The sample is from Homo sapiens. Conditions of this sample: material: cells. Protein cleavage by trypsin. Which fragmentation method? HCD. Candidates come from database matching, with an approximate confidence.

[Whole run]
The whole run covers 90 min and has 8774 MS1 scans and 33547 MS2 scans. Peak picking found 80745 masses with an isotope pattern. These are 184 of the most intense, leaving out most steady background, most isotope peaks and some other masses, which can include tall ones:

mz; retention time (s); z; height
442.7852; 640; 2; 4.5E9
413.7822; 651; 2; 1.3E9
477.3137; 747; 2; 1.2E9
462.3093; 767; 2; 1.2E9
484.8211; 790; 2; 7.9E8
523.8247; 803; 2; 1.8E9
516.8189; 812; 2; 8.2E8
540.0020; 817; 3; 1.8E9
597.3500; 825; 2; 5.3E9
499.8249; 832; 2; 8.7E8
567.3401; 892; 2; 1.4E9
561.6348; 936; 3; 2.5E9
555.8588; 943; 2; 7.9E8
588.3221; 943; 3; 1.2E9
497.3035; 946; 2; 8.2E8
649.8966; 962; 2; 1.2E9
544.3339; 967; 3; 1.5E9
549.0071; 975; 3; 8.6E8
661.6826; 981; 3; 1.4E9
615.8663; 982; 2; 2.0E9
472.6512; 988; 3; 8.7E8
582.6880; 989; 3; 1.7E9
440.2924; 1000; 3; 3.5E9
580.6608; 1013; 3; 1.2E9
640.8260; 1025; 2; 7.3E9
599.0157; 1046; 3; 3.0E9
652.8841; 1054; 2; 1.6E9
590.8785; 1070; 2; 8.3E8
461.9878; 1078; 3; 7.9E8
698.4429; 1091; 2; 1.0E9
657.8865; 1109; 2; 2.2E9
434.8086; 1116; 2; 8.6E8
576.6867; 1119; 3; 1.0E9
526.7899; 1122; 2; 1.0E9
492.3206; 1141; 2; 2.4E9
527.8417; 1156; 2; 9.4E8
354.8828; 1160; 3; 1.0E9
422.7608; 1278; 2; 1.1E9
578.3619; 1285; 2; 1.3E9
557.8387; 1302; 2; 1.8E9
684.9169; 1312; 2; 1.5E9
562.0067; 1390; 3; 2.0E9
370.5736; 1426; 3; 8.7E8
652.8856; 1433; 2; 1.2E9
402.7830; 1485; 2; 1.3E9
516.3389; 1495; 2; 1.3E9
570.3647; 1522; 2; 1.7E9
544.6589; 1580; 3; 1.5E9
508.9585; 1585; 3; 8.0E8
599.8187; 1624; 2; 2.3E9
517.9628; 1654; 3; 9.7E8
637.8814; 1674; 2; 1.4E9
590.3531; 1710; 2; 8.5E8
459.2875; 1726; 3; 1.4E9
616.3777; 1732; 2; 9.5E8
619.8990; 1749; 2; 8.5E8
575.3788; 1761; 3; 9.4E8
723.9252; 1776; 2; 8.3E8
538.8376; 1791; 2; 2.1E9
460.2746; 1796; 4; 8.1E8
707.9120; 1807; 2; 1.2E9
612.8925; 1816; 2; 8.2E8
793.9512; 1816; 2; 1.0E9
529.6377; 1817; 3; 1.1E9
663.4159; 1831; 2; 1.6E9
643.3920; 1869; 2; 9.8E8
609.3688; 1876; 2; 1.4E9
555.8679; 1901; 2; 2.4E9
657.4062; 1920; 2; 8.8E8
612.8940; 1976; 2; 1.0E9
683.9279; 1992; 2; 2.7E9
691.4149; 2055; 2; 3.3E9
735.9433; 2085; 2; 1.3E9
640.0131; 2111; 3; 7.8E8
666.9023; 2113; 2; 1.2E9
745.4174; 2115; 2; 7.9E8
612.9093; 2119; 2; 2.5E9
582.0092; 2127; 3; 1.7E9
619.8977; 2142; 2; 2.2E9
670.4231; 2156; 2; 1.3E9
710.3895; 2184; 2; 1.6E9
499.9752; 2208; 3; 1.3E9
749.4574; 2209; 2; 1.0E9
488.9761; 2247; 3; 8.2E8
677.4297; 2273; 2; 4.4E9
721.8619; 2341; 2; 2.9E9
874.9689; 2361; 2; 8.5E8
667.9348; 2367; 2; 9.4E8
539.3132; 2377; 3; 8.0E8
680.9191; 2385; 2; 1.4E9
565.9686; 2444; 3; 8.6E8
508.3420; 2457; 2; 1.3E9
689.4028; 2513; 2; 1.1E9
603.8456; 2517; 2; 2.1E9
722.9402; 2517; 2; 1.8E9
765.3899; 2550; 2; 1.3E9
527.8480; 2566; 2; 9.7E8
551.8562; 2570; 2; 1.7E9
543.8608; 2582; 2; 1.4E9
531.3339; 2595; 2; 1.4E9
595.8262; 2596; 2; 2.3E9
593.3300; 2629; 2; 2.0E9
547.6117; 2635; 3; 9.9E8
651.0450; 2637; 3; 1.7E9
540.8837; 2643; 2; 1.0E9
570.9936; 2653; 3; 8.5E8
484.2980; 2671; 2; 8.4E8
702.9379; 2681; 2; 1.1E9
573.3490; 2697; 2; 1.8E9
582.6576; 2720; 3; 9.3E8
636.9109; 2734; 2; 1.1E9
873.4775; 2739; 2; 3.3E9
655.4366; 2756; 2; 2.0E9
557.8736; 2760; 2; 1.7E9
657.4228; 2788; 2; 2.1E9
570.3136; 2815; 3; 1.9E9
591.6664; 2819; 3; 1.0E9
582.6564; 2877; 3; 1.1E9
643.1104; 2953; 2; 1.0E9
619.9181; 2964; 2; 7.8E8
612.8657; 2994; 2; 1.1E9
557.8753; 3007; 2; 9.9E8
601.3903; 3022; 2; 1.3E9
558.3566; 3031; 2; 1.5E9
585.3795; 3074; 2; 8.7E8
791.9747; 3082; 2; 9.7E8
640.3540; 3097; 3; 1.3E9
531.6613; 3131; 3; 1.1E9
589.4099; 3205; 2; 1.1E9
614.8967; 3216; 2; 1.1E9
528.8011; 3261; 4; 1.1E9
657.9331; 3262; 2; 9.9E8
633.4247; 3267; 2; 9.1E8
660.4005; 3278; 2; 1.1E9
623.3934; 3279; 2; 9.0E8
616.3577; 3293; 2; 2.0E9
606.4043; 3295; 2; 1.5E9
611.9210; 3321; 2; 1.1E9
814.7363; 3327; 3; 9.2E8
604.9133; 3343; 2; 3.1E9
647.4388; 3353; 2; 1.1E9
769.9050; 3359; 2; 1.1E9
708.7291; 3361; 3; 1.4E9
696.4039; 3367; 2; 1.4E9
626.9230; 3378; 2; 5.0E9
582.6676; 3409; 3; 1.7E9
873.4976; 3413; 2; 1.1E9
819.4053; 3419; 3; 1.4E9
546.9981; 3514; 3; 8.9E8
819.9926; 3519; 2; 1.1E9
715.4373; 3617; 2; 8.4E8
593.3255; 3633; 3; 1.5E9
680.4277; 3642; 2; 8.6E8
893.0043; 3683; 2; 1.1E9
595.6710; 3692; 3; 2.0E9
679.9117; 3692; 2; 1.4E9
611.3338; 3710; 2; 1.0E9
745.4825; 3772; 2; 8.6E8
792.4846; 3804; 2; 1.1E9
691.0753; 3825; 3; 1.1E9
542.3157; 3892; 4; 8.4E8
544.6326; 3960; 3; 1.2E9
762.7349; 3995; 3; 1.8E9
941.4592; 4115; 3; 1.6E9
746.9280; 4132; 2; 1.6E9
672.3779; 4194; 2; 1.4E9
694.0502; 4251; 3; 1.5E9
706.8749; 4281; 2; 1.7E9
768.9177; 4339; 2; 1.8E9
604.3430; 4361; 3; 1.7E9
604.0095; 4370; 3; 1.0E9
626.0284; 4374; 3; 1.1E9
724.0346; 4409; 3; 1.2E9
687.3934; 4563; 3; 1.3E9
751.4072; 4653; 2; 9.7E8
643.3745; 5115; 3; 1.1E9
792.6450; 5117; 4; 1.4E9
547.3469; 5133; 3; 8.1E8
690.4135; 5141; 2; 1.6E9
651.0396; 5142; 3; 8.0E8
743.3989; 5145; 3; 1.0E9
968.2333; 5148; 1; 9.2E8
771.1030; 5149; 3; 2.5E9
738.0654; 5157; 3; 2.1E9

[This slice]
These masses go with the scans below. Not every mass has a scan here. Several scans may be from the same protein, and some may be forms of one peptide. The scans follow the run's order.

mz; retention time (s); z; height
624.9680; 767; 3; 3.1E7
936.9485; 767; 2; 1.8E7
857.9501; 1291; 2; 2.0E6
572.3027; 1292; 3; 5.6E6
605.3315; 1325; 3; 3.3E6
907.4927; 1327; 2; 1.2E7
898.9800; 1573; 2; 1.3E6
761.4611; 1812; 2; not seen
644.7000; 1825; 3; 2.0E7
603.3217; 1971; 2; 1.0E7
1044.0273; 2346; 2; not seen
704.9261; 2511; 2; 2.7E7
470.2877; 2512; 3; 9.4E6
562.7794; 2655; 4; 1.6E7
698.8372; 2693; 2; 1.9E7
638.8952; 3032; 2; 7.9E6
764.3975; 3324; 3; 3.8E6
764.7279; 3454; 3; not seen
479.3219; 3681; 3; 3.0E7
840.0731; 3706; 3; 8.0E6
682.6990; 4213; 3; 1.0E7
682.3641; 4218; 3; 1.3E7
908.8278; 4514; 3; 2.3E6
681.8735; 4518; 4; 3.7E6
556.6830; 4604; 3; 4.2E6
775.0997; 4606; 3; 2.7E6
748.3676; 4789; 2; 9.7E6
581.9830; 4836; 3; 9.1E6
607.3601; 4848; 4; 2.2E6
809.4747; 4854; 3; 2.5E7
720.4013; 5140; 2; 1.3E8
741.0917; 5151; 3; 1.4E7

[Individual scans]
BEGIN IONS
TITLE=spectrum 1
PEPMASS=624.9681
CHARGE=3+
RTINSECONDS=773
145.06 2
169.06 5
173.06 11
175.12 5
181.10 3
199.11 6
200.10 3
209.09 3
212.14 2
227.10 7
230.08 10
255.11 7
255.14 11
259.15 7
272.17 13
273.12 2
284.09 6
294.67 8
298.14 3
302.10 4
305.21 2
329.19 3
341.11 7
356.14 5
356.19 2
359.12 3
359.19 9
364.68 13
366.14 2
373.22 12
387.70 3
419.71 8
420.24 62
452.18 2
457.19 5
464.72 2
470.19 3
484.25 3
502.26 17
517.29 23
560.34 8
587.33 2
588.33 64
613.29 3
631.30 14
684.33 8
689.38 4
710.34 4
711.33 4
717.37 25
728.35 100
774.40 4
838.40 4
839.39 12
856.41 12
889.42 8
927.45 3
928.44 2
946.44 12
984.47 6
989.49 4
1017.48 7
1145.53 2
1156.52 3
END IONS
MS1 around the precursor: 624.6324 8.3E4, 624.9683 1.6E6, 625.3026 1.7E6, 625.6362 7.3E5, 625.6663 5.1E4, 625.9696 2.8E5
Annotation: 728.35 [y6] | 588.33 [b3] | 420.24 [b1] | 717.37 [b4] | 517.29 [b2] | 502.26 [y4] | 631.30 [y5] | 272.17 [y2] | 364.68 [y6^2+] | 839.39 [y7-NH3] | 946.44 [b7] | 856.41 [y7] | 373.22 [y3] | 255.14 [y2-NH3] | 173.06 [int GD] | 230.08 [int GDG] | 889.42 [b6] | 560.34 [a3] | 419.71 [y7-H2O^2+] | 1017.48 [b8] | 227.10 [int PE] | 284.09 [int EGD-H2O] | 199.11 [int TP] | 984.47 [y9] | 175.12 [y1] | 356.14 [int PEE] | 457.19 [int PEET] | 774.40 [b5] | 689.38 [a4] | 711.33 [y6-NH3] | 710.34 [y6-H2O] | 302.10 [int EGD] | 838.40 [y7-H2O] | 989.49 [a8] | 613.29 [y5-H2O] | 927.45 [y8] | 484.25 [y4-H2O] | 209.09 [int PE-H2O] | 1156.52 [y11] | 298.14 [int PAE] | 200.10 [int AQ] | 181.10 [int TP-H2O] | 359.12 [int EGDG] | 470.19 [int PAEGD] | 928.44 [b7-H2O] | 1145.53 [b9] | 305.21 [whole tag] | 356.19 [y3-NH3] | 145.06 [int GD-CO]
Peptide: [TMTpro]-DPAEGDGAQPEETPR
Chance of being right: 0.99
From: Neutral alpha-glucosidase AB (GANAB, Q14697)

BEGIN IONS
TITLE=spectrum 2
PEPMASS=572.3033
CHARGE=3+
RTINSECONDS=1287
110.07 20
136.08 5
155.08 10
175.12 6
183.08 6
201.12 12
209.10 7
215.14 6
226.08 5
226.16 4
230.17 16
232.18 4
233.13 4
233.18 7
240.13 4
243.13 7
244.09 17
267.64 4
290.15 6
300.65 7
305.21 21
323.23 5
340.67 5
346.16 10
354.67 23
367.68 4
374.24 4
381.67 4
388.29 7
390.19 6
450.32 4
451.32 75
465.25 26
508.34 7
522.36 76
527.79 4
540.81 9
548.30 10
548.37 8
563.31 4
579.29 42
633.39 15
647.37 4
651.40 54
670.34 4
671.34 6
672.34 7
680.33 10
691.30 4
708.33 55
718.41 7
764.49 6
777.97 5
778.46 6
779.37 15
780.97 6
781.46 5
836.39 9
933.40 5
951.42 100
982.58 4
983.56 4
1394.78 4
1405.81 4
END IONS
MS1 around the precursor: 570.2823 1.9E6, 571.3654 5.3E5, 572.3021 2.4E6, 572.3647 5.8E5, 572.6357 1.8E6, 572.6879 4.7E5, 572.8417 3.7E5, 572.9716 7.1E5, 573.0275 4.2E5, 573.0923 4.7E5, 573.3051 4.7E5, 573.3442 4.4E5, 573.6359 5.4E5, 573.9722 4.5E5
Annotation: 951.42 [b6] | 522.36 [y2] | 451.32 [y1] | 708.33 [b3] | 651.40 [y3] | 579.29 [b2] | 465.25 [b1] | 305.21 [whole tag] | 244.09 [int NE] | 633.39 [y3-H2O] | 779.37 [b4] | 680.33 [a3] | 836.39 [b5] | 243.13 [int IE] | 215.14 [int IE-CO] | 764.49 [y4] | 226.08 [int NE-H2O] | 933.40 [b6-H2O] | 691.30 [b3-NH3] | 226.16 [y1^2+]
Peptide: [TMTpro]-C[Carbamidomethyl]NEAGDIEAK[TMTpro]
Chance of being right: 0.99
From: Protein FRG1 (FRG1, Q14331)

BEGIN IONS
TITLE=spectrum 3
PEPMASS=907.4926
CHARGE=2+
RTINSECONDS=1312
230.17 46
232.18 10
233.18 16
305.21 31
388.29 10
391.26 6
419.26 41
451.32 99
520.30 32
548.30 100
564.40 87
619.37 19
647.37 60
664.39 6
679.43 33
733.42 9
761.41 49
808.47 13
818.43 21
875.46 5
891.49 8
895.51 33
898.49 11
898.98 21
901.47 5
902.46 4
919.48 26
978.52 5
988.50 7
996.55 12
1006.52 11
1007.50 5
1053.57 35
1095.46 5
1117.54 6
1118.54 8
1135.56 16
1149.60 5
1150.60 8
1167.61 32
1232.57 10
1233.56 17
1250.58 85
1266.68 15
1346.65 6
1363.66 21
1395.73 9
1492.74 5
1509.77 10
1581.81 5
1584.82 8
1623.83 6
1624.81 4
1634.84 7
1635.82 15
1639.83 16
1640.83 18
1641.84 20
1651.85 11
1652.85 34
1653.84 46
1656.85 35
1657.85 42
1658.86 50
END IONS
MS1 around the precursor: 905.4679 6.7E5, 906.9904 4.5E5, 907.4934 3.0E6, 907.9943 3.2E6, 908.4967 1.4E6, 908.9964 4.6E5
Annotation: 548.30 [b2] | 451.32 [y1] | 564.40 [y2] | 1250.58 [b9] | 647.37 [b3] | 761.41 [b4] | 419.26 [b1] | 1053.57 [y7] | 679.43 [y3] | 895.51 [y5] | 520.30 [a2] | 1167.61 [y8] | 305.21 [whole tag] | 919.48 [b6] | 898.98 [precursor-NH3^2+] | 1363.66 [b10] | 818.43 [b5] | 619.37 [a3] | 1233.56 [b9-NH3] | 1135.56 [b8] | 1266.68 [y9] | 808.47 [y4] | 996.55 [y6] | 1006.52 [b7] | 898.49 [precursor-H2O^2+] | 1232.57 [b9-H2O] | 733.42 [a4] | 1395.73 [y10] | 1150.60 [y8-NH3] | 1118.54 [b8-NH3] | 891.49 [a6] | 988.50 [b7-H2O] | 391.26 [a1] | 1117.54 [b8-H2O] | 1346.65 [b10-NH3] | 978.52 [a7] | 901.47 [b6-H2O] | 1149.60 [y8-H2O] | 902.46 [b6-NH3]
Peptide: [TMTpro]-NEVNGTSEDIK[TMTpro]
Chance of being right: 0.99
From: Luc7-like protein 3 (LUC7L3, O95232)

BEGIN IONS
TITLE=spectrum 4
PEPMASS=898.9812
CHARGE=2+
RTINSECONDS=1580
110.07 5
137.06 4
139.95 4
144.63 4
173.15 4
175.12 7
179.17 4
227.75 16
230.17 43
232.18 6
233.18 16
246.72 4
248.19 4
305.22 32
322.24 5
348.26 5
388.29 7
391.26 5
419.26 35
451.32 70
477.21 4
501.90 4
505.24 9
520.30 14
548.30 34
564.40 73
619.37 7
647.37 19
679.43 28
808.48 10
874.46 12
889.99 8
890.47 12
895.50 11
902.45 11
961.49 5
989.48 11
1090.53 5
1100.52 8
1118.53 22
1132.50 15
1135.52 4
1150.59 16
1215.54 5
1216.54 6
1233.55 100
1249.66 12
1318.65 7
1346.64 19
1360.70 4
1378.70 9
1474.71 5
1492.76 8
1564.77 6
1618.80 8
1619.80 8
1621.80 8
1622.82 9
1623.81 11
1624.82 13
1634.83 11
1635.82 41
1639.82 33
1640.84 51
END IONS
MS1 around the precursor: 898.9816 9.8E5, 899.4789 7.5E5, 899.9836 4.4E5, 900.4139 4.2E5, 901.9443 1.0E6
Relative to scan 3, the neutral mass is about 17.02 Da lighter. Recurring here: scan 3's b1, b2, b3, y1, y2, y3, y4 and y5. Moved by the same mass: scan 3's b6 to 902.45, b7 to 989.48, b8 to 1118.53, b9 to 1233.55, b10 to 1346.64.
Annotation: 1233.55 [b9] | 564.40 [y2] | 451.32 [y1] | 419.26 [b1] | 548.30 [b2] | 305.22 [whole tag] | 679.43 [y3] | 1118.53 [b8] | 647.37 [b3] | 1346.64 [b10] | 1150.59 [y8] | 520.30 [a2] | 874.46 [a6] | 890.47 [precursor-NH3^2+] | 1249.66 [y9] | 989.48 [b7] | 902.45 [b6] | 895.50 [y5] | 808.48 [y4] | 1378.70 [y10] | 1100.52 [b8-H2O] | 1318.65 [a10] | 619.37 [a3] | 1216.54 [b9-H2O M+1] | 961.49 [a7] | 1090.53 [a8] | 391.26 [a1] | 1215.54 [b9-H2O] | 1360.70 [y10-H2O]
Peptide: [TMTpro]-NEVN[Ammonia-loss]GTSEDIK[TMTpro]
Chance of being right: 0.70
Lower-ranked matches: another sequence or form (confidence 0.30)
From: Luc7-like protein 3 (LUC7L3, O95232), if the peptide is right

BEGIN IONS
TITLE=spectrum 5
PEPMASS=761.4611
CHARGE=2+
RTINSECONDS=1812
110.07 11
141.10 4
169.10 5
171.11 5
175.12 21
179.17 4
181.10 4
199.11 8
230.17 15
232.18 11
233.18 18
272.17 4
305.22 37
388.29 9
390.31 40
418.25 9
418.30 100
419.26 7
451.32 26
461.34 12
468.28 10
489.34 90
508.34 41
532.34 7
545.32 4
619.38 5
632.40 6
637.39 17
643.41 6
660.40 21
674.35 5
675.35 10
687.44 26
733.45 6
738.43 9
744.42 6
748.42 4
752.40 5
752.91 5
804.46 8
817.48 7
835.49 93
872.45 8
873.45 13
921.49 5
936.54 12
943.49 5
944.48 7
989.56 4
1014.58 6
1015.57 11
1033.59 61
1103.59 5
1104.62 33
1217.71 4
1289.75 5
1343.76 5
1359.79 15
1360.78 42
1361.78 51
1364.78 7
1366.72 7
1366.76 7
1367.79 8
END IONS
Annotation: 418.30 [b1] | 835.49 [y5] | 489.34 [b2] | 1033.59 [y7] | 508.34 [y2] | 390.31 [a1] | 305.22 [whole tag] | 1104.62 [y8] | 451.32 [y1] | 687.44 [b4] | 637.39 [y3] | 461.34 [a2] | 936.54 [y6] | 1015.57 [y7-H2O] | 418.25 [y5^2+] | 738.43 [y4] | 199.11 [int PT] | 817.48 [y5-H2O] | 1014.58 [b7] | 171.11 [int PT-CO] | 169.10 [int AP] | 619.38 [y3-H2O] | 141.10 [int AP-CO] | 181.10 [int PT-H2O]
Peptide: [TMTpro]-LAPTPTEGK[TMTpro]
Chance of being right: 0.99
From: MICAL-like protein 2 (MICALL2, Q8IY33)

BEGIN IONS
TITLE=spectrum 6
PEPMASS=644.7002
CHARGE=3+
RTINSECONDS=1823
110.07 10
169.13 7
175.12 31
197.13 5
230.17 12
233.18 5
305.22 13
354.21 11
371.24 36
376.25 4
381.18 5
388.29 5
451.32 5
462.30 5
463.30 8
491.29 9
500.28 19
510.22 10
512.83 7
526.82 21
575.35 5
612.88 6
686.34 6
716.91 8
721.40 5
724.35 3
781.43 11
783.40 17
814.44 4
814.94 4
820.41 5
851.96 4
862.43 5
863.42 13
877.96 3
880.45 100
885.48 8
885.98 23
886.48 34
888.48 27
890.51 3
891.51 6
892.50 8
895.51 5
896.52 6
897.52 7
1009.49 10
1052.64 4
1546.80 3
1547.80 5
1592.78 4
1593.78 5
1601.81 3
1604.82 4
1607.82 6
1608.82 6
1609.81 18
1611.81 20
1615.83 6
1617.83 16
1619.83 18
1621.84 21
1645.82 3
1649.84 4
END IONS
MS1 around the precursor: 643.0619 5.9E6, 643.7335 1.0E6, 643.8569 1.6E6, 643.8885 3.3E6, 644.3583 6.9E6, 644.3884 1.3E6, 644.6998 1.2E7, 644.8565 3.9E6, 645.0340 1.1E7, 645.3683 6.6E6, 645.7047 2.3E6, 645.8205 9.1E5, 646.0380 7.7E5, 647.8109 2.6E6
Annotation: 880.45 [y8] | 371.24 [y3] | 175.12 [y1] | 526.82 [b3^2+] | 500.28 [y4] | 783.40 [y7] | 863.42 [y8-NH3] | 305.22 [whole tag] | 354.21 [y3-NH3] | 781.43 [b8^2+] | 1009.49 [y9] | 510.22 [int PPGEE] | 491.29 [b1] | 463.30 [a1] | 716.91 [b7^2+] | 169.13 [int PV-CO] | 686.34 [y6] | 721.40 [y10^2+] | 462.30 [b2^2+] | 197.13 [int PV] | 862.43 [y8-H2O] | 575.35 [b4^2+] | 381.18 [int EPPG] | 1052.64 [b3]
Peptide: [TMTpro]-WK[TMTpro]EPPGEEPVR
Chance of being right: 0.99
From: Spindlin interactor and repressor of chromatin-binding protein (SPINDOC, Q9BUA3)

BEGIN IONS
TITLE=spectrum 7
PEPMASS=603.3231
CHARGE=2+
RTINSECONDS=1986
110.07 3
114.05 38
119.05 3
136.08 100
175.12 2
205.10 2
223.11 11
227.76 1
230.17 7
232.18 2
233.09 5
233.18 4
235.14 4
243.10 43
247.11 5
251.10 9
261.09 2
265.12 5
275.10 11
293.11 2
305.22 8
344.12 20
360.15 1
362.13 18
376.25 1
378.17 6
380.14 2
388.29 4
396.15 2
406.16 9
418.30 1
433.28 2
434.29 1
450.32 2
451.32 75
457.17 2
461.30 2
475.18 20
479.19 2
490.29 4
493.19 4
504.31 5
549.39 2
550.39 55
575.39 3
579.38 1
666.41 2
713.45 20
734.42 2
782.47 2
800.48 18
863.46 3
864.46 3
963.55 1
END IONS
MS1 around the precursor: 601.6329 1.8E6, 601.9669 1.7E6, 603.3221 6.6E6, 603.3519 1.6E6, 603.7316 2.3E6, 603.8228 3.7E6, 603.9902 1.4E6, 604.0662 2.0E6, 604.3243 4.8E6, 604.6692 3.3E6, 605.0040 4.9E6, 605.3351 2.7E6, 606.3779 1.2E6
Annotation: 136.08 [imm. Y] | 451.32 [y1] | 550.39 [y2] | 243.10 [b2] | 114.05 [b1] | 475.18 [b4-H2O] | 713.45 [y3] | 800.48 [y4] | 362.13 [int EYS-H2O] | 223.11 [int YS-CO] | 275.10 [int EY-H2O] | 251.10 [int YS] | 406.16 [b3] | 305.22 [whole tag] | 378.17 [a3] | 265.12 [int EY-CO] | 233.09 [int YS-H2O] | 493.19 [b4] | 293.11 [int EY] | 380.14 [int EYS] | 782.47 [y4-H2O] | 963.55 [y5] | 434.29 [y1-NH3]
Peptide: [Acetyl]-AEYSYVK[TMTpro]
Chance of being right: 0.99
From: Protein FRG1 (FRG1, Q14331)

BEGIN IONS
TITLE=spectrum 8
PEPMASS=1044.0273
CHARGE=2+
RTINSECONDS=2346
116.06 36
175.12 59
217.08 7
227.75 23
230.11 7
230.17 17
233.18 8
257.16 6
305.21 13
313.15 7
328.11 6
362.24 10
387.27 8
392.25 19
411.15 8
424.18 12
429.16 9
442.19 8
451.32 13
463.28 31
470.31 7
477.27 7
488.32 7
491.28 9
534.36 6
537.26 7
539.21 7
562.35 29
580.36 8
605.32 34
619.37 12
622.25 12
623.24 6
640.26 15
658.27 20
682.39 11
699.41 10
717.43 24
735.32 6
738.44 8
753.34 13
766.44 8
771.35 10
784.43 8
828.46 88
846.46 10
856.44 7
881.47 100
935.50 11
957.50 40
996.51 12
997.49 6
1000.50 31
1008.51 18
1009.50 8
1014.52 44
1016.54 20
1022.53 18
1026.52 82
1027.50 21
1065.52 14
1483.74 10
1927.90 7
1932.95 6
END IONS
Annotation: 605.32 [b3] | 463.28 [a2] | 562.35 [y2-H2O] | 1022.53 [y6] | 1065.52 [b7] | 451.32 [y1] | 305.21 [whole tag] | 935.50 [y5] | 362.24 [b1] | 491.28 [b2] | 580.36 [y2]
Peptide: [TMTpro]-GENPFTDSPEEEK[TMTpro]
Chance of being right: 0.99
From: A-kinase anchor protein 8-like (AKAP8L, Q9ULX6)

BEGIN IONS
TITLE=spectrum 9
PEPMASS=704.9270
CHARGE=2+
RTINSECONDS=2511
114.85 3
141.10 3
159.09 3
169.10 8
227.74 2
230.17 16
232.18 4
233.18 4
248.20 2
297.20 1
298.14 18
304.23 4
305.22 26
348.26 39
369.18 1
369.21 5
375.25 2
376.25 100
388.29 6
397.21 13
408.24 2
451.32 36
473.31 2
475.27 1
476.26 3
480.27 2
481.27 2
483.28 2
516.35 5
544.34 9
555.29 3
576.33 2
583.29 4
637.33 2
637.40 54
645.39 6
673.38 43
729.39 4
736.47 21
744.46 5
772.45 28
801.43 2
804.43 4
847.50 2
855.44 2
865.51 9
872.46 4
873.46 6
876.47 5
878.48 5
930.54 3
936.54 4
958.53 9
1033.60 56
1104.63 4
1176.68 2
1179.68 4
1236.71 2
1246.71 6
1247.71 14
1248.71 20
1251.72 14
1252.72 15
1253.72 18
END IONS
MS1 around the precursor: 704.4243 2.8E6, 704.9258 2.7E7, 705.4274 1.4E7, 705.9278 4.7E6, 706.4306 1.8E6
Annotation: 376.25 [b1] | 1033.60 [y6] | 637.40 [y2] | 673.38 [b4] | 348.26 [a1] | 451.32 [y1] | 772.45 [b5] | 305.22 [whole tag] | 736.47 [y3] | 298.14 [int PAE] | 397.21 [int PAEV] | 958.53 [b6] | 865.51 [y4] | 544.34 [b3] | 169.10 [int PA] | 645.39 [a4] | 744.46 [a5] | 516.35 [a3] | 583.29 [int PAEVW] | 936.54 [y5] | 930.54 [a6] | 159.09 [imm. W] | 141.10 [int PA-CO] | 473.31 [b2] | 847.50 [y4-H2O]
Peptide: [TMTpro]-APAEVWK[TMTpro]
Chance of being right: 0.99
From: 18S rRNA aminocarboxypropyltransferase (TSR3, Q9UJK0)

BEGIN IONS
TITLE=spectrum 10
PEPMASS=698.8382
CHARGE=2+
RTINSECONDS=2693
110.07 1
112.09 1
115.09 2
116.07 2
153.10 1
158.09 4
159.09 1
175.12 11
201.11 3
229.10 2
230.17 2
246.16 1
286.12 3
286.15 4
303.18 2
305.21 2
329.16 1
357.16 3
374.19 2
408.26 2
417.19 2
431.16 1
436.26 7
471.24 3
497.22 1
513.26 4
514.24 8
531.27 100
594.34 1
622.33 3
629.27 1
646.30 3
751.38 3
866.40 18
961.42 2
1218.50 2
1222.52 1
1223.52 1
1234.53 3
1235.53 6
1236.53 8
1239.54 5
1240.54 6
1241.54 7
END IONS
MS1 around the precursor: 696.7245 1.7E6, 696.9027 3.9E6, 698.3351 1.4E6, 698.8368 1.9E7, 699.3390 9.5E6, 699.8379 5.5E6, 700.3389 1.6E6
Annotation: 531.27 [y5] | 866.40 [b4] | 175.12 [y1] | 514.24 [y5-NH3] | 436.26 [b1] | 158.09 [y1-NH3] | 286.15 [y3-NH3] | 286.12 [int PMG] | 357.16 [int PMGA] | 751.38 [b3] | 622.33 [b2] | 201.11 [int PM-CO] | 646.30 [y6] | 305.21 [whole tag] | 408.26 [a1] | 417.19 [y4-NH3] | 229.10 [int PM] | 961.42 [y8] | 303.18 [y3] | 629.27 [y6-NH3] | 431.16 [int WED] | 112.09 [imm. R-NH3] | 594.34 [a2] | 246.16 [y2] | 159.09 [imm. W]
Peptide: [TMTpro]-MWEDPMGAR
Chance of being right: 0.99
From: A-kinase anchor protein 8-like (AKAP8L, Q9ULX6)

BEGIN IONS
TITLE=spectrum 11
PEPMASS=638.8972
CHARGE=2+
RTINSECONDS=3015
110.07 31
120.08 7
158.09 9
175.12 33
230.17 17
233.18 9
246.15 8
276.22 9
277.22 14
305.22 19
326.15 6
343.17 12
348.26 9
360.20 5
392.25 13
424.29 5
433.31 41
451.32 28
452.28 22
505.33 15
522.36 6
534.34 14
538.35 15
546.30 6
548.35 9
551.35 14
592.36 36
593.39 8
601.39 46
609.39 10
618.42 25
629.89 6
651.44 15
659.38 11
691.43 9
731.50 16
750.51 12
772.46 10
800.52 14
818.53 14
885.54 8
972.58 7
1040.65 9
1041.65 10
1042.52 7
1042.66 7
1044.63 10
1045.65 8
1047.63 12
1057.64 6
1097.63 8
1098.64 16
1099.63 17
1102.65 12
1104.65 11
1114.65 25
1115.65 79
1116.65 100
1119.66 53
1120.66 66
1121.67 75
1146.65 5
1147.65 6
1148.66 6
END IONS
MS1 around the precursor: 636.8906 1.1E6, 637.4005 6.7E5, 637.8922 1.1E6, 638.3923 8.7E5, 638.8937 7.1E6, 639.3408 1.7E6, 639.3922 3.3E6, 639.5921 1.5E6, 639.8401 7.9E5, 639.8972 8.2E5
Annotation: 175.12 [y1] | 618.42 [b3] | 305.22 [whole tag] | 731.50 [b4] | 505.33 [b2] | 818.53 [b5] | 800.52 [b5-H2O] | 392.25 [b1] | 343.17 [y3-NH3] | 659.38 [y6] | 772.46 [y7] | 158.09 [y1-NH3] | 885.54 [y8] | 246.15 [y2] | 546.30 [y5] | 629.89 [precursor-H2O^2+] | 360.20 [y3]
Peptide: [TMTpro]-SLLLSVNAR
Chance of being right: 0.99
From: Neutral alpha-glucosidase AB (GANAB, Q14697)

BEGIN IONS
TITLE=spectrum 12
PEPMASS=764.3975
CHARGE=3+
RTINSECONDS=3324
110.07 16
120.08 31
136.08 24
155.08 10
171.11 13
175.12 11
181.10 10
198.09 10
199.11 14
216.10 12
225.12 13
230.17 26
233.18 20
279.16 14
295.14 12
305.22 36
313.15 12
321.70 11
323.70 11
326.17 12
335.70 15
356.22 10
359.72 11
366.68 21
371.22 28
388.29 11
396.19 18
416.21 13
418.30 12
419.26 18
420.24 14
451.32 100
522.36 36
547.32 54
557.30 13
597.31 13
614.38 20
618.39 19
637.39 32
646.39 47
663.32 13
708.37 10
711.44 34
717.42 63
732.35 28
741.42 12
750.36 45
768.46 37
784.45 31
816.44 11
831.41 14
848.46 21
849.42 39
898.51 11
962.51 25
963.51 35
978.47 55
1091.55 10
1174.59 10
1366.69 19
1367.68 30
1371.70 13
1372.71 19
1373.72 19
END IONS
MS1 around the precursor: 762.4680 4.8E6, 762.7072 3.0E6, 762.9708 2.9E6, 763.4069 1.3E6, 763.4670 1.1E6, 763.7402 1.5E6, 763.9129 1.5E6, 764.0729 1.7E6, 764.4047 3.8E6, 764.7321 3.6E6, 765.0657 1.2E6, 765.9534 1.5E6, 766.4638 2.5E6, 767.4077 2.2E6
Annotation: 451.32 [y1] | 978.47 [b6] | 750.36 [b4] | 849.42 [b5] | 768.46 [y4] | 305.22 [whole tag] | 711.44 [y3] | 732.35 [b4-H2O] | 136.08 [imm. Y] | 614.38 [y2] | 420.24 [b1] | 831.41 [b5-H2O] | 663.32 [b3] | 1091.55 [b7] | 1174.59 [b8-H2O] | 356.22 [y3^2+]
Peptide: [TMTpro]-DENSVELTMAEGPYK[TMTpro]
Chance of being right: 0.99
From: Neutral alpha-glucosidase AB (GANAB, Q14697)

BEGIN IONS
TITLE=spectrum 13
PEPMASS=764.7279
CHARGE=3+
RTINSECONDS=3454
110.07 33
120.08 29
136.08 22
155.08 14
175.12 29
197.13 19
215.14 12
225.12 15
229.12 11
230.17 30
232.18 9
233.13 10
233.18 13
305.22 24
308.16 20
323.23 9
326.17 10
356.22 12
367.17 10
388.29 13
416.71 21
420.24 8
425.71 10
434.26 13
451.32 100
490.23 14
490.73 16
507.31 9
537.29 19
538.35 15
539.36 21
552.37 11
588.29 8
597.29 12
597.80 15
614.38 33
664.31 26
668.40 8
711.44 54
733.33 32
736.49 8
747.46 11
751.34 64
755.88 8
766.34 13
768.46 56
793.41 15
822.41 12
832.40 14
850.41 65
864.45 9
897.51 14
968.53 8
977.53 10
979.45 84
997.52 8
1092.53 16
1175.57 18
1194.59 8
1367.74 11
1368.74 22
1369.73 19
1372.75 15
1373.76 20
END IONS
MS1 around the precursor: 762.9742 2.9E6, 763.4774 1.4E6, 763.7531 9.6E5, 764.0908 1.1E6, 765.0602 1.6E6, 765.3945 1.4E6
Compared with scan 12, the neutral mass is about 0.99 Da heavier. The peaks in common include that scan's b1, y1, y2, y3, y3^2+ and y4. Moved by the same mass: that scan's b3 to 664.31, b4 to 751.34, b5 to 850.41, b6 to 979.45, b7 to 1092.53.
Annotation: 451.32 [y1] | 979.45 [b6] | 850.41 [b5] | 751.34 [b4] | 768.46 [y4] | 711.44 [y3] | 614.38 [y2] | 733.33 [b4-H2O] | 664.31 [b3] | 305.22 [whole tag] | 136.08 [imm. Y] | 197.13 [int LT-H2O] | 1175.57 [b8-H2O] | 1092.53 [b7] | 897.51 [y5] | 832.40 [b5-H2O] | 155.08 [int GP] | 215.14 [int LT] | 822.41 [a5] | 356.22 [y3^2+] | 229.12 [int VE] | 420.24 [b1] | 968.53 [y6]
Peptide: [TMTpro]-DEN[Deamidated]SVELTMAEGPYK[TMTpro]
Chance of being right: 0.98
From: Neutral alpha-glucosidase AB (GANAB, Q14697)

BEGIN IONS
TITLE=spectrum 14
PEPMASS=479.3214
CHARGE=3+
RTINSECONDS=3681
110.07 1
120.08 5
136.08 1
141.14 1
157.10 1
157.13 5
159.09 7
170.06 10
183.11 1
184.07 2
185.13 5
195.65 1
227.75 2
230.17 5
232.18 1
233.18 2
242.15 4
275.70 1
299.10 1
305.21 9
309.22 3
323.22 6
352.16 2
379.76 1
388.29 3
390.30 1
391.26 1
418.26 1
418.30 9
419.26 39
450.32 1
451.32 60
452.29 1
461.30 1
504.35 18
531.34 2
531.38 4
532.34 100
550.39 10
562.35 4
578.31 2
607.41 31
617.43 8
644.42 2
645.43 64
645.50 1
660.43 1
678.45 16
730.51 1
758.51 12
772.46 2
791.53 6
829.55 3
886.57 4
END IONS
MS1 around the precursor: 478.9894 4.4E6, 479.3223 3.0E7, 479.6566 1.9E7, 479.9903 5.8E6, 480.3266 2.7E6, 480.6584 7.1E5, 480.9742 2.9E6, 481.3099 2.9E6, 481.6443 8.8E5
Annotation: 532.34 [b2] | 645.43 [b3] | 451.32 [y1] | 419.26 [b1] | 607.41 [y3] | 504.35 [a2] | 678.45 [y4] | 758.51 [b4] | 550.39 [y2] | 305.21 [whole tag] | 617.43 [a3] | 791.53 [y5] | 157.13 [int LA-CO] | 185.13 [int LA] | 886.57 [b6] | 242.15 [int LAG] | 829.55 [b5] | 157.10 [int GV] | 730.51 [a4] | 275.70 [y2^2+] | 391.26 [a1]
Peptide: [TMTpro]-NLILAGVK[TMTpro]
Chance of being right: 0.99
From: SUMO-activating enzyme subunit 1 (SAE1, Q9UBE0)

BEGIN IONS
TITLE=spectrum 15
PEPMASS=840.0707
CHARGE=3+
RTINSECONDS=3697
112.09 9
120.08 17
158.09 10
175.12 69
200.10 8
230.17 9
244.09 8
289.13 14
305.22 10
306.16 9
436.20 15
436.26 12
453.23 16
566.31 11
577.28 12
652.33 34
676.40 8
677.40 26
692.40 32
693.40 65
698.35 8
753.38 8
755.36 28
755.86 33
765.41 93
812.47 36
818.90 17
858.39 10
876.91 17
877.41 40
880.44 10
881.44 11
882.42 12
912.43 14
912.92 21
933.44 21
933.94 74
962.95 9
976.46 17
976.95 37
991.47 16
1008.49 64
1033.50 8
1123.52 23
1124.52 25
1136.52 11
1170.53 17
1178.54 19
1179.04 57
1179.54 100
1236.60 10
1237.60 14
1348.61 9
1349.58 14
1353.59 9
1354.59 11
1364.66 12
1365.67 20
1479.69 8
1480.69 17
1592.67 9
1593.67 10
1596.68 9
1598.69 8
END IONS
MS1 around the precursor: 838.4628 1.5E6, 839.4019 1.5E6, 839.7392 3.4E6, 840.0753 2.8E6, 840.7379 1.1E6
Annotation: 765.41 [y6] | 933.94 [y15^2+ M+1] | 175.12 [y1] | 1008.49 [y8] | 877.41 [b12^2+ M+1] | 976.95 [b14^2+ M+1] | 652.33 [b3] | 755.86 [b10^2+ M+1] | 755.36 [b10^2+] | 1124.52 [y9 M+1] | 1123.52 [y9] | 912.92 [b13^2+ M+1] | 933.44 [y15^2+] | 1365.67 [y11 M+1] | 120.08 [imm. F] | 876.91 [b12^2+] | 1480.69 [y12 M+1] | 976.46 [b14^2+] | 991.47 [y8-NH3] | 453.23 [y3] | 436.20 [y3-NH3] | 1237.60 [y10 M+1] | 289.13 [y2-NH3] | 912.43 [b13^2+] | 436.26 [b1] | 882.42 [b5] | 577.28 [b7^2+] | 1364.66 [y11] | 566.31 [y4] | 881.44 [y7 M+1] | 1136.52 [b7-NH3] | 305.22 [whole tag] | 880.44 [y7] | 158.09 [y1-NH3] | 1236.60 [y10] | 306.16 [y2] | 112.09 [imm. R-NH3] | 753.38 [b4] | 244.09 [int DQ] | 200.10 [int AQ] | 1479.69 [y12]
Peptide: [TMTpro]-MTDTERDQIDQDAQIFMR picked at isotope +1
Chance of being right: 0.90
From: Syntaxin-18 (STX18, Q9P2W9)

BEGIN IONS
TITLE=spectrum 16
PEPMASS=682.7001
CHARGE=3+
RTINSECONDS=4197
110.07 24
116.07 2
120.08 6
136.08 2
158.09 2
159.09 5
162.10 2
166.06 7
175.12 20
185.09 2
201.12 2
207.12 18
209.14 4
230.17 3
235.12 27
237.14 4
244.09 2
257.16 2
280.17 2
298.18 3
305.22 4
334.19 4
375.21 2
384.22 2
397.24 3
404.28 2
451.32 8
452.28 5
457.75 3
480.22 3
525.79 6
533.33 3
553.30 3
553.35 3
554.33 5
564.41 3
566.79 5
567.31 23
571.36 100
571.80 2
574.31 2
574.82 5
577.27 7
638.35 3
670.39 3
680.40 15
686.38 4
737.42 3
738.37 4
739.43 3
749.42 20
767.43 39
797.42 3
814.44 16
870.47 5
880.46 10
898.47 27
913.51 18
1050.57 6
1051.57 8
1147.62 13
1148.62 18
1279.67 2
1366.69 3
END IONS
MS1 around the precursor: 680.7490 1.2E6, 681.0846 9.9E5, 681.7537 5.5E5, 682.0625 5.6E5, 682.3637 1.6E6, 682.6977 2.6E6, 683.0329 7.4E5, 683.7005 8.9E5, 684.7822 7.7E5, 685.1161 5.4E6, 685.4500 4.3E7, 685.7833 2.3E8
Annotation: 571.36 [y5] | 767.43 [b4] | 898.47 [b5] | 235.12 [int PH] | 110.07 [imm. H] | 567.31 [b2] | 175.12 [y1] | 749.42 [b4-H2O] | 207.12 [int PH-CO] | 1148.62 [y10 M+1] | 913.51 [y8] | 814.44 [y7] | 680.40 [b3] | 1147.62 [y10] | 880.46 [b5-H2O] | 1051.57 [y9 M+1] | 577.27 [int PHVQD] | 1050.57 [y9] | 525.79 [y9^2+] | 120.08 [imm. F] | 566.79 [b7^2+] | 554.33 [y5-NH3] | 870.47 [a5] | 574.82 [y10^2+ M+1] | 452.28 [b1] | 686.38 [y6] | 209.14 [int HV-CO] | 305.22 [whole tag] | 334.19 [int PHV] | 237.14 [int HV] | 298.18 [int PSL] | 553.35 [y5-H2O] | 739.43 [a4] | 397.24 [int PSLV] | 480.22 [int HVQD] | 158.09 [y1-NH3] | 257.16 [y2-NH3] | 201.12 [int LS] | 280.17 [int PSL-H2O] | 574.31 [y10^2+] | 185.09 [int PS] | 244.09 [int QD]
Peptide: [TMTpro]-FDLSMPHVQDPSLVR picked at isotope +1
Chance of being right: 0.99
From: Receptor-type tyrosine-protein phosphatase F (PTPRF, P10586)

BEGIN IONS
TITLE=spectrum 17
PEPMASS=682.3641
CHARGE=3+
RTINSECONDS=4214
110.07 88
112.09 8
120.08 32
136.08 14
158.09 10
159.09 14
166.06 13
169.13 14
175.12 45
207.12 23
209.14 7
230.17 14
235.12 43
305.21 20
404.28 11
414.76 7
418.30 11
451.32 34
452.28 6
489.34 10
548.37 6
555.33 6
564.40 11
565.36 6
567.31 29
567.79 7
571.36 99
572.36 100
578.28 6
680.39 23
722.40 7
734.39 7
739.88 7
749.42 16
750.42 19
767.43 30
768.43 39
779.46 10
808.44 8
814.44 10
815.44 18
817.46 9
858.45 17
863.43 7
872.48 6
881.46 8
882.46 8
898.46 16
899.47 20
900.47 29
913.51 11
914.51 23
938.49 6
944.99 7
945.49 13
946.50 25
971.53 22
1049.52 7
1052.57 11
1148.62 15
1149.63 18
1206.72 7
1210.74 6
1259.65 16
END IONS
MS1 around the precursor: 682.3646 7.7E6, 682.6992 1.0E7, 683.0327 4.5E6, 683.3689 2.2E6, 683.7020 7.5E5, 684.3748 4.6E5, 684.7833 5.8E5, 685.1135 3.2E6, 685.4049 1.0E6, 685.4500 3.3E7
Annotation: 571.36 [y5] | 110.07 [imm. H] | 175.12 [y1] | 120.08 [imm. F] | 767.43 [b4] | 567.31 [b2] | 680.39 [b3] | 305.21 [whole tag] | 898.46 [b5] | 749.42 [b4-H2O] | 913.51 [y8] | 814.44 [y7] | 158.09 [y1-NH3] | 112.09 [imm. R-NH3] | 452.28 [b1]
Peptide: [TMTpro]-FDLSMPHVQDPSLVR
Chance of being right: 0.99
From: Receptor-type tyrosine-protein phosphatase F (PTPRF, P10586)

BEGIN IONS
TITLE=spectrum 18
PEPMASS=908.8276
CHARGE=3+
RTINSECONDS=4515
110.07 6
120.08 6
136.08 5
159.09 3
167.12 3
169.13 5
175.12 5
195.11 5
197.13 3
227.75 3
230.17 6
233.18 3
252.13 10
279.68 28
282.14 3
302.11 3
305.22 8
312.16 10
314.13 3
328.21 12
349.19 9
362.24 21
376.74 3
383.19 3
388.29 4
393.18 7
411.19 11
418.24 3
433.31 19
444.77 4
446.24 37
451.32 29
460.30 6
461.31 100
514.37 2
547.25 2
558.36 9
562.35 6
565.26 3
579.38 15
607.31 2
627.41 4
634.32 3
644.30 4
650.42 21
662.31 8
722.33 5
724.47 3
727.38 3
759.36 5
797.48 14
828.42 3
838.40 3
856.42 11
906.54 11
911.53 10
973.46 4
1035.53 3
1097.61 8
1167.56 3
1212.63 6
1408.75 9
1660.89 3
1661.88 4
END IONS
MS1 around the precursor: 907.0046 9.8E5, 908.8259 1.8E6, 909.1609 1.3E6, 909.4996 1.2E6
Annotation: 461.31 [b2] | 446.24 [int PPPPG] | 451.32 [y1] | 650.42 [y3] | 362.24 [b1] | 433.31 [a2] | 579.38 [y2] | 797.48 [y4] | 411.19 [int PPSE] | 906.54 [b7] | 911.53 [y5] | 312.16 [int PVD] | 252.13 [int PPG] | 349.19 [int PPPG] | 1408.75 [y9] | 558.36 [b3] | 305.22 [whole tag] | 1097.61 [y6] | 120.08 [imm. F] | 1212.63 [y7] | 562.35 [y2-NH3] | 169.13 [int VP-CO] | 195.11 [int PP] | 159.09 [imm. W] | 197.13 [int VP] | 167.12 [int PP-CO] | 282.14 [int PPS] | 565.26 [int PGPPSE] | 314.13 [int PSE] | 1035.53 [y16^2+] | 302.11 [int DW] | 607.31 [int PPSEPV]
Peptide: [TMTpro]-GVPPPPGPPSEPVDWNFAQK[TMTpro]
Chance of being right: 0.99
From: Kinesin-like protein KIF1C (KIF1C, O43896)

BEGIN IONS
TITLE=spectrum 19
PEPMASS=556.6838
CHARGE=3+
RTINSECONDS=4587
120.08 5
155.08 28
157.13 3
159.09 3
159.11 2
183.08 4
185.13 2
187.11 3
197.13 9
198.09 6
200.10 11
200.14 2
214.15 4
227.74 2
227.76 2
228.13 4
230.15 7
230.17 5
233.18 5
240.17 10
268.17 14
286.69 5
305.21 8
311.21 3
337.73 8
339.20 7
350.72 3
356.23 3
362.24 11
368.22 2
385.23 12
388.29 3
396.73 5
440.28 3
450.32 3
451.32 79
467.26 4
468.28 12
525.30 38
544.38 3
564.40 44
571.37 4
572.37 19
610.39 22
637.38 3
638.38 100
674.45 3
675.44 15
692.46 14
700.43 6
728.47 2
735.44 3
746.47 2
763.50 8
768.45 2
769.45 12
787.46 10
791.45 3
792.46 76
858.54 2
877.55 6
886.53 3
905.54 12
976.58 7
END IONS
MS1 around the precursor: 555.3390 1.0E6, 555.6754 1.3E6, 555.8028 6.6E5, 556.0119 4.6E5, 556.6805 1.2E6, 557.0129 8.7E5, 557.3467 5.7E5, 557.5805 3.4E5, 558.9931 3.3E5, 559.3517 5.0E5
Annotation: 638.38 [b3] | 451.32 [y1] | 792.46 [b5] | 564.40 [y2] | 525.30 [b2] | 155.08 [int PG] | 610.39 [a3] | 572.37 [y8^2+] | 675.44 [y3-NH3] | 268.17 [int GLP] | 692.46 [y3] | 468.28 [b1] | 905.54 [b6] | 200.10 [int AQ] | 763.50 [y4] | 305.21 [whole tag] | 339.20 [int PGLA] | 976.58 [b7] | 877.55 [a6] | 467.26 [int PGLAQ] | 674.45 [y3-H2O] | 157.13 [int LA-CO] | 440.28 [a1] | 735.44 [b4] | 185.13 [int LA] | 746.47 [y4-NH3]
Peptide: [TMTpro]-YGLPGLAQLK[TMTpro]
Chance of being right: 0.99
From: Endonuclease G, mitochondrial (ENDOG, Q14249)

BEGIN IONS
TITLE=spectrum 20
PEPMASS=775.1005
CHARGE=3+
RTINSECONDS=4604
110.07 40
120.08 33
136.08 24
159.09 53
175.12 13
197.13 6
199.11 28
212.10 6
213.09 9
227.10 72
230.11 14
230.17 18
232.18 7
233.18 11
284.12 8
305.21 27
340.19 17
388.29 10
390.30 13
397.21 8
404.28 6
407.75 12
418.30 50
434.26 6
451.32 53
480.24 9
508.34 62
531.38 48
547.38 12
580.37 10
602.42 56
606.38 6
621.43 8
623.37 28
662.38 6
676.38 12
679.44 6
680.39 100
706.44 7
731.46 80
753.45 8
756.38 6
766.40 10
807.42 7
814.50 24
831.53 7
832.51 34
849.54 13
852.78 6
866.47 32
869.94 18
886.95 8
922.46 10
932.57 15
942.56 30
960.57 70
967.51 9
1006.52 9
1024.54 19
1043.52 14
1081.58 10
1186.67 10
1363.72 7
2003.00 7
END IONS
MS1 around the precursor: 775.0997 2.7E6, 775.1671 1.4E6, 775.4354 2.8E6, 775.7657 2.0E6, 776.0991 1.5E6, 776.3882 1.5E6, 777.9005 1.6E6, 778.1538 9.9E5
Annotation: 680.39 [y4] | 731.46 [b4] | 227.10 [int PE] | 960.57 [b6] | 508.34 [y2] | 602.42 [b3] | 451.32 [y1] | 159.09 [imm. W] | 418.30 [b1] | 531.38 [b2] | 832.51 [b5] | 866.47 [y5] | 942.56 [b6-H2O] | 199.11 [int PE-CO] | 623.37 [y3] | 305.21 [whole tag] | 814.50 [b5-H2O] | 1024.54 [y7] | 340.19 [int PEL] | 932.57 [a6] | 230.11 [int TQ] | 390.30 [a1] | 1186.67 [b8] | 1006.52 [y7-H2O] | 967.51 [y6] | 397.21 [int PELG] | 1363.72 [y10] | 212.10 [int TQ-H2O] | 662.38 [y4-H2O]
Peptide: [TMTpro]-ILAETQPELGTWGDGK[TMTpro]
Chance of being right: 0.99
From: Syntaxin-18 (STX18, Q9P2W9)

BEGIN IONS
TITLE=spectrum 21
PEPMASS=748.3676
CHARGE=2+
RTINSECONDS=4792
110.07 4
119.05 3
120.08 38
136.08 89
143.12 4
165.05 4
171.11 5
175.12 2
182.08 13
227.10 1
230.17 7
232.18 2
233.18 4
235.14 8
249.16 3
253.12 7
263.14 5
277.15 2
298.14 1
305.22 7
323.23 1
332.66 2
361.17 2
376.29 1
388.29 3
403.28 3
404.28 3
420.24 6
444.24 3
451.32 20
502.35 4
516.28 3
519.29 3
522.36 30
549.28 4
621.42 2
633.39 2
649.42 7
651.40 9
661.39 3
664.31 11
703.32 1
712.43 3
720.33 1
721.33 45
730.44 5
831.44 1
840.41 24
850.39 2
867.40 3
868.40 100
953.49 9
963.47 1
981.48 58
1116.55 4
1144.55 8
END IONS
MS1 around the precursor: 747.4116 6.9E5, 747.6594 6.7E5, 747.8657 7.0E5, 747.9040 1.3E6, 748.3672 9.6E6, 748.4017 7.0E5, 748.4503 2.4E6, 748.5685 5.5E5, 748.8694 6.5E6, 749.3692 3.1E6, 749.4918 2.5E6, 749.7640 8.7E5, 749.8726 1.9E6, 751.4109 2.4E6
Annotation: 868.40 [b5] | 136.08 [imm. Y] | 981.48 [b6] | 721.33 [b4] | 120.08 [imm. F] | 840.41 [a5] | 182.08 [y1] | 664.31 [b3] | 953.49 [a6] | 1144.55 [b7] | 235.14 [int YV-CO] | 305.22 [whole tag] | 253.12 [y2] | 420.24 [b1] | 171.11 [int VA] | 263.14 [int YV] | 143.12 [int VA-CO] | 1116.55 [a7] | 549.28 [b2] | 249.16 [int LY-CO] | 277.15 [int LY] | 850.39 [b5-H2O] | 963.47 [b6-H2O] | 703.32 [b4-H2O]
Peptide: [TMTpro]-DEDGFLYVAY
Chance of being right: 0.99
From: Gamma-aminobutyric acid receptor-associated protein-like 2 (GABARAPL2, P60520)

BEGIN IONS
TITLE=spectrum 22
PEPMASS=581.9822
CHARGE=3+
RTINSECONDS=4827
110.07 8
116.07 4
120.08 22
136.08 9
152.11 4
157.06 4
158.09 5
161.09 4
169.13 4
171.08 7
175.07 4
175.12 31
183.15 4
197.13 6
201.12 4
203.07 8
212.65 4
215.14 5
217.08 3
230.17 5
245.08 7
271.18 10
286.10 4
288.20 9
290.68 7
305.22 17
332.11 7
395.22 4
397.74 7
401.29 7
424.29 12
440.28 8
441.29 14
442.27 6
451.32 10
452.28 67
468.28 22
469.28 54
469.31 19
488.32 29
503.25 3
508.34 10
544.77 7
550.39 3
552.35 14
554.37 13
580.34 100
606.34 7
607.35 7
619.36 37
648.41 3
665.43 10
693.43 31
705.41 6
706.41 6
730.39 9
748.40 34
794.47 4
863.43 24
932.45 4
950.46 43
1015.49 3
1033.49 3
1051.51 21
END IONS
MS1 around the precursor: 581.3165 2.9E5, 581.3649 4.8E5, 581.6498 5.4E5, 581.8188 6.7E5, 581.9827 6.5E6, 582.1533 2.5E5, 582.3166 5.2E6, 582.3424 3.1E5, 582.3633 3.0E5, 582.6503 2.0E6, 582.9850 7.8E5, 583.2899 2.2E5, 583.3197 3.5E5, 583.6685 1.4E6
Annotation: 580.34 [b2] | 452.28 [b1] | 950.46 [y8] | 619.36 [y5] | 748.40 [y6] | 175.12 [y1] | 693.43 [b3] | 488.32 [y4] | 863.43 [y7] | 120.08 [imm. F] | 1051.51 [y9] | 305.22 [whole tag] | 552.35 [a2] | 424.29 [a1] | 271.18 [y2-NH3] | 665.43 [a3] | 730.39 [y6-H2O] | 288.20 [y2] | 203.07 [int SD] | 245.08 [int DE] | 332.11 [int SDE] | 401.29 [y3] | 197.13 [int LT-H2O] | 215.14 [int LT] | 158.09 [y1-NH3] | 201.12 [int SL] | 932.45 [y8-H2O] | 794.47 [b4] | 175.07 [int SD-CO] | 217.08 [int DE-CO] | 1033.49 [y9-H2O]
Peptide: [TMTpro]-FQLTSDEMSLLR
Chance of being right: 0.99
From: Conserved oligomeric Golgi complex subunit 6 (COG6, Q9Y2V7)

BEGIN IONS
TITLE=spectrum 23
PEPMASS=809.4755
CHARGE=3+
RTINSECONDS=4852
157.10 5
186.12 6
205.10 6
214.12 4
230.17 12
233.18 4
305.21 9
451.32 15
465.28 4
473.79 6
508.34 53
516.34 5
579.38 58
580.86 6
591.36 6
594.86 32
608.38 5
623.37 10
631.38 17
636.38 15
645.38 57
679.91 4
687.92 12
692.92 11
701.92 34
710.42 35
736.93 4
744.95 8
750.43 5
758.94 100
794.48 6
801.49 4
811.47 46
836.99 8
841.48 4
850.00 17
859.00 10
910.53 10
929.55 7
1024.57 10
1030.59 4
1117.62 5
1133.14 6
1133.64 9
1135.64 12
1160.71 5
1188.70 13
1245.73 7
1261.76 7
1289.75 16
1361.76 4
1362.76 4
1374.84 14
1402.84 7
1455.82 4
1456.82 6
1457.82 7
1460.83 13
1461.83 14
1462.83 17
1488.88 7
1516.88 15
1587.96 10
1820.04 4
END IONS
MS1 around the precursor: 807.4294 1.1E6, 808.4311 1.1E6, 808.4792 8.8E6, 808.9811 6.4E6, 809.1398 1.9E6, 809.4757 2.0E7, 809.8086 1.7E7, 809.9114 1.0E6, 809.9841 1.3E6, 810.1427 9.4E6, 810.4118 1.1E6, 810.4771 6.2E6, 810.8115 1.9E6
Annotation: 758.94 [b10^2+] | 579.38 [y3] | 645.38 [b8^2+] | 508.34 [y2] | 811.47 [y5] | 710.42 [y4] | 701.92 [b9^2+] | 594.86 [b7^2+] | 1462.83 [y11-H2O] | 850.00 [b12-H2O^2+] | 1289.75 [b8] | 636.38 [b8-H2O^2+] | 451.32 [y1] | 1516.88 [b10] | 1374.84 [a9] | 1188.70 [b7] | 692.92 [b9-H2O^2+] | 1024.57 [y7] | 859.00 [b12^2+] | 910.53 [y6] | 305.21 [whole tag] | 1261.76 [a8] | 1488.88 [a10] | 1402.84 [b9] | 929.55 [b5-NH3] | 186.12 [int NV-CO] | 591.36 [b2-NH3] | 473.79 [b5^2+] | 750.43 [b10-NH3^2+] | 1160.71 [a7] | 608.38 [b2] | 214.12 [int NV] | 801.49 [b4-NH3] | 465.28 [b5-NH3^2+]
Peptide: [TMTpro]-FRPLQLETINVTMAGK[TMTpro]
Chance of being right: 0.99
From: ATP-dependent DNA helicase Q1 (RECQL, P46063)

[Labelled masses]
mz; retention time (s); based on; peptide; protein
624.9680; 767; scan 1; [TMTpro]-DPAEGDGAQPEETPR; GANAB
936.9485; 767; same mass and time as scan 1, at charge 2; [TMTpro]-DPAEGDGAQPEETPR; GANAB
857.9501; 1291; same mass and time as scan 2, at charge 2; [TMTpro]-C[Carbamidomethyl]NEAGDIEAK[TMTpro]; FRG1
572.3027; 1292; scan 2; [TMTpro]-C[Carbamidomethyl]NEAGDIEAK[TMTpro]; FRG1
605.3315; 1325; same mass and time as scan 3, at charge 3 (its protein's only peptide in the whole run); [TMTpro]-NEVNGTSEDIK[TMTpro]; LUC7L3 (rests on one peptide)
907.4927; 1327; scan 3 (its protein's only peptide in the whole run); [TMTpro]-NEVNGTSEDIK[TMTpro]; LUC7L3 (rests on one peptide)
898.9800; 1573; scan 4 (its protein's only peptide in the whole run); [TMTpro]-NEVN[Ammonia-loss]GTSEDIK[TMTpro] (uncertain); LUC7L3, if the peptide is right (rests on one peptide)
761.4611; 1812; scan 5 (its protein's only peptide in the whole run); [TMTpro]-LAPTPTEGK[TMTpro]; MICALL2 (rests on one peptide)
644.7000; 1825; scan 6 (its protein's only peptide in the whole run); [TMTpro]-WK[TMTpro]EPPGEEPVR; SPINDOC (rests on one peptide)
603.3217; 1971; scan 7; [Acetyl]-AEYSYVK[TMTpro]; FRG1
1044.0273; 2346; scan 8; [TMTpro]-GENPFTDSPEEEK[TMTpro]; AKAP8L
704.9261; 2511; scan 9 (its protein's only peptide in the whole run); [TMTpro]-APAEVWK[TMTpro]; TSR3 (rests on one peptide)
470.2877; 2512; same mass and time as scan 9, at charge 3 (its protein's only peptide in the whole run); [TMTpro]-APAEVWK[TMTpro]; TSR3 (rests on one peptide)
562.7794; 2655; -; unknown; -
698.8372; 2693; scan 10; [TMTpro]-MWEDPMGAR; AKAP8L
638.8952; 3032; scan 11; [TMTpro]-SLLLSVNAR; GANAB
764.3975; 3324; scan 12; [TMTpro]-DENSVELTMAEGPYK[TMTpro]; GANAB
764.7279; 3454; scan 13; [TMTpro]-DEN[Deamidated]SVELTMAEGPYK[TMTpro]; GANAB
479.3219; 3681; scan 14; [TMTpro]-NLILAGVK[TMTpro]; SAE1
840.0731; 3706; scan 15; [TMTpro]-MTDTERDQIDQDAQIFMR picked at isotope +1; STX18
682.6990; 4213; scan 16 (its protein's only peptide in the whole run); [TMTpro]-FDLSMPHVQDPSLVR picked at isotope +1; PTPRF (rests on one peptide)
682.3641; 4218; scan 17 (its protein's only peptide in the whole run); [TMTpro]-FDLSMPHVQDPSLVR; PTPRF (rests on one peptide)
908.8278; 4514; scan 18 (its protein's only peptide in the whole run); [TMTpro]-GVPPPPGPPSEPVDWNFAQK[TMTpro]; KIF1C (rests on one peptide)
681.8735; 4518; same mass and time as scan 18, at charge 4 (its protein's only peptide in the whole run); [TMTpro]-GVPPPPGPPSEPVDWNFAQK[TMTpro]; KIF1C (rests on one peptide)
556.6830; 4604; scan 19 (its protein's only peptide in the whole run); [TMTpro]-YGLPGLAQLK[TMTpro]; ENDOG (rests on one peptide)
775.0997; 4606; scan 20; [TMTpro]-ILAETQPELGTWGDGK[TMTpro]; STX18
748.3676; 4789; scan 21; [TMTpro]-DEDGFLYVAY; GABARAPL2
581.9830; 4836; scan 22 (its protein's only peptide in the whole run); [TMTpro]-FQLTSDEMSLLR; COG6 (rests on one peptide)
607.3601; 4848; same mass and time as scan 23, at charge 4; [TMTpro]-FRPLQLETINVTMAGK[TMTpro]; RECQL
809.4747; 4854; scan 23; [TMTpro]-FRPLQLETINVTMAGK[TMTpro]; RECQL
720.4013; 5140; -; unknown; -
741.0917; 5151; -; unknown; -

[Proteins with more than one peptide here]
- Scans 1, 11, 12 and 13: 3 peptides of Neutral alpha-glucosidase AB (GANAB, Q14697). These scans cover residues 134-148, 165-173 and 192-206 of its 944 residues.
- Scans 2 and 7: 2 peptides of Protein FRG1 (FRG1, Q14331). These scans cover residues 2-8 and 159-168 of its 258 residues.
- Scans 8 and 10: 2 peptides of A-kinase anchor protein 8-like (AKAP8L, Q9ULX6). These scans cover residues 200-208 and 545-557 of its 646 residues.
- Scans 15 and 20: 2 peptides of Syntaxin-18 (STX18, Q9P2W9). These scans cover residues 88-105 and 207-222 of its 335 residues.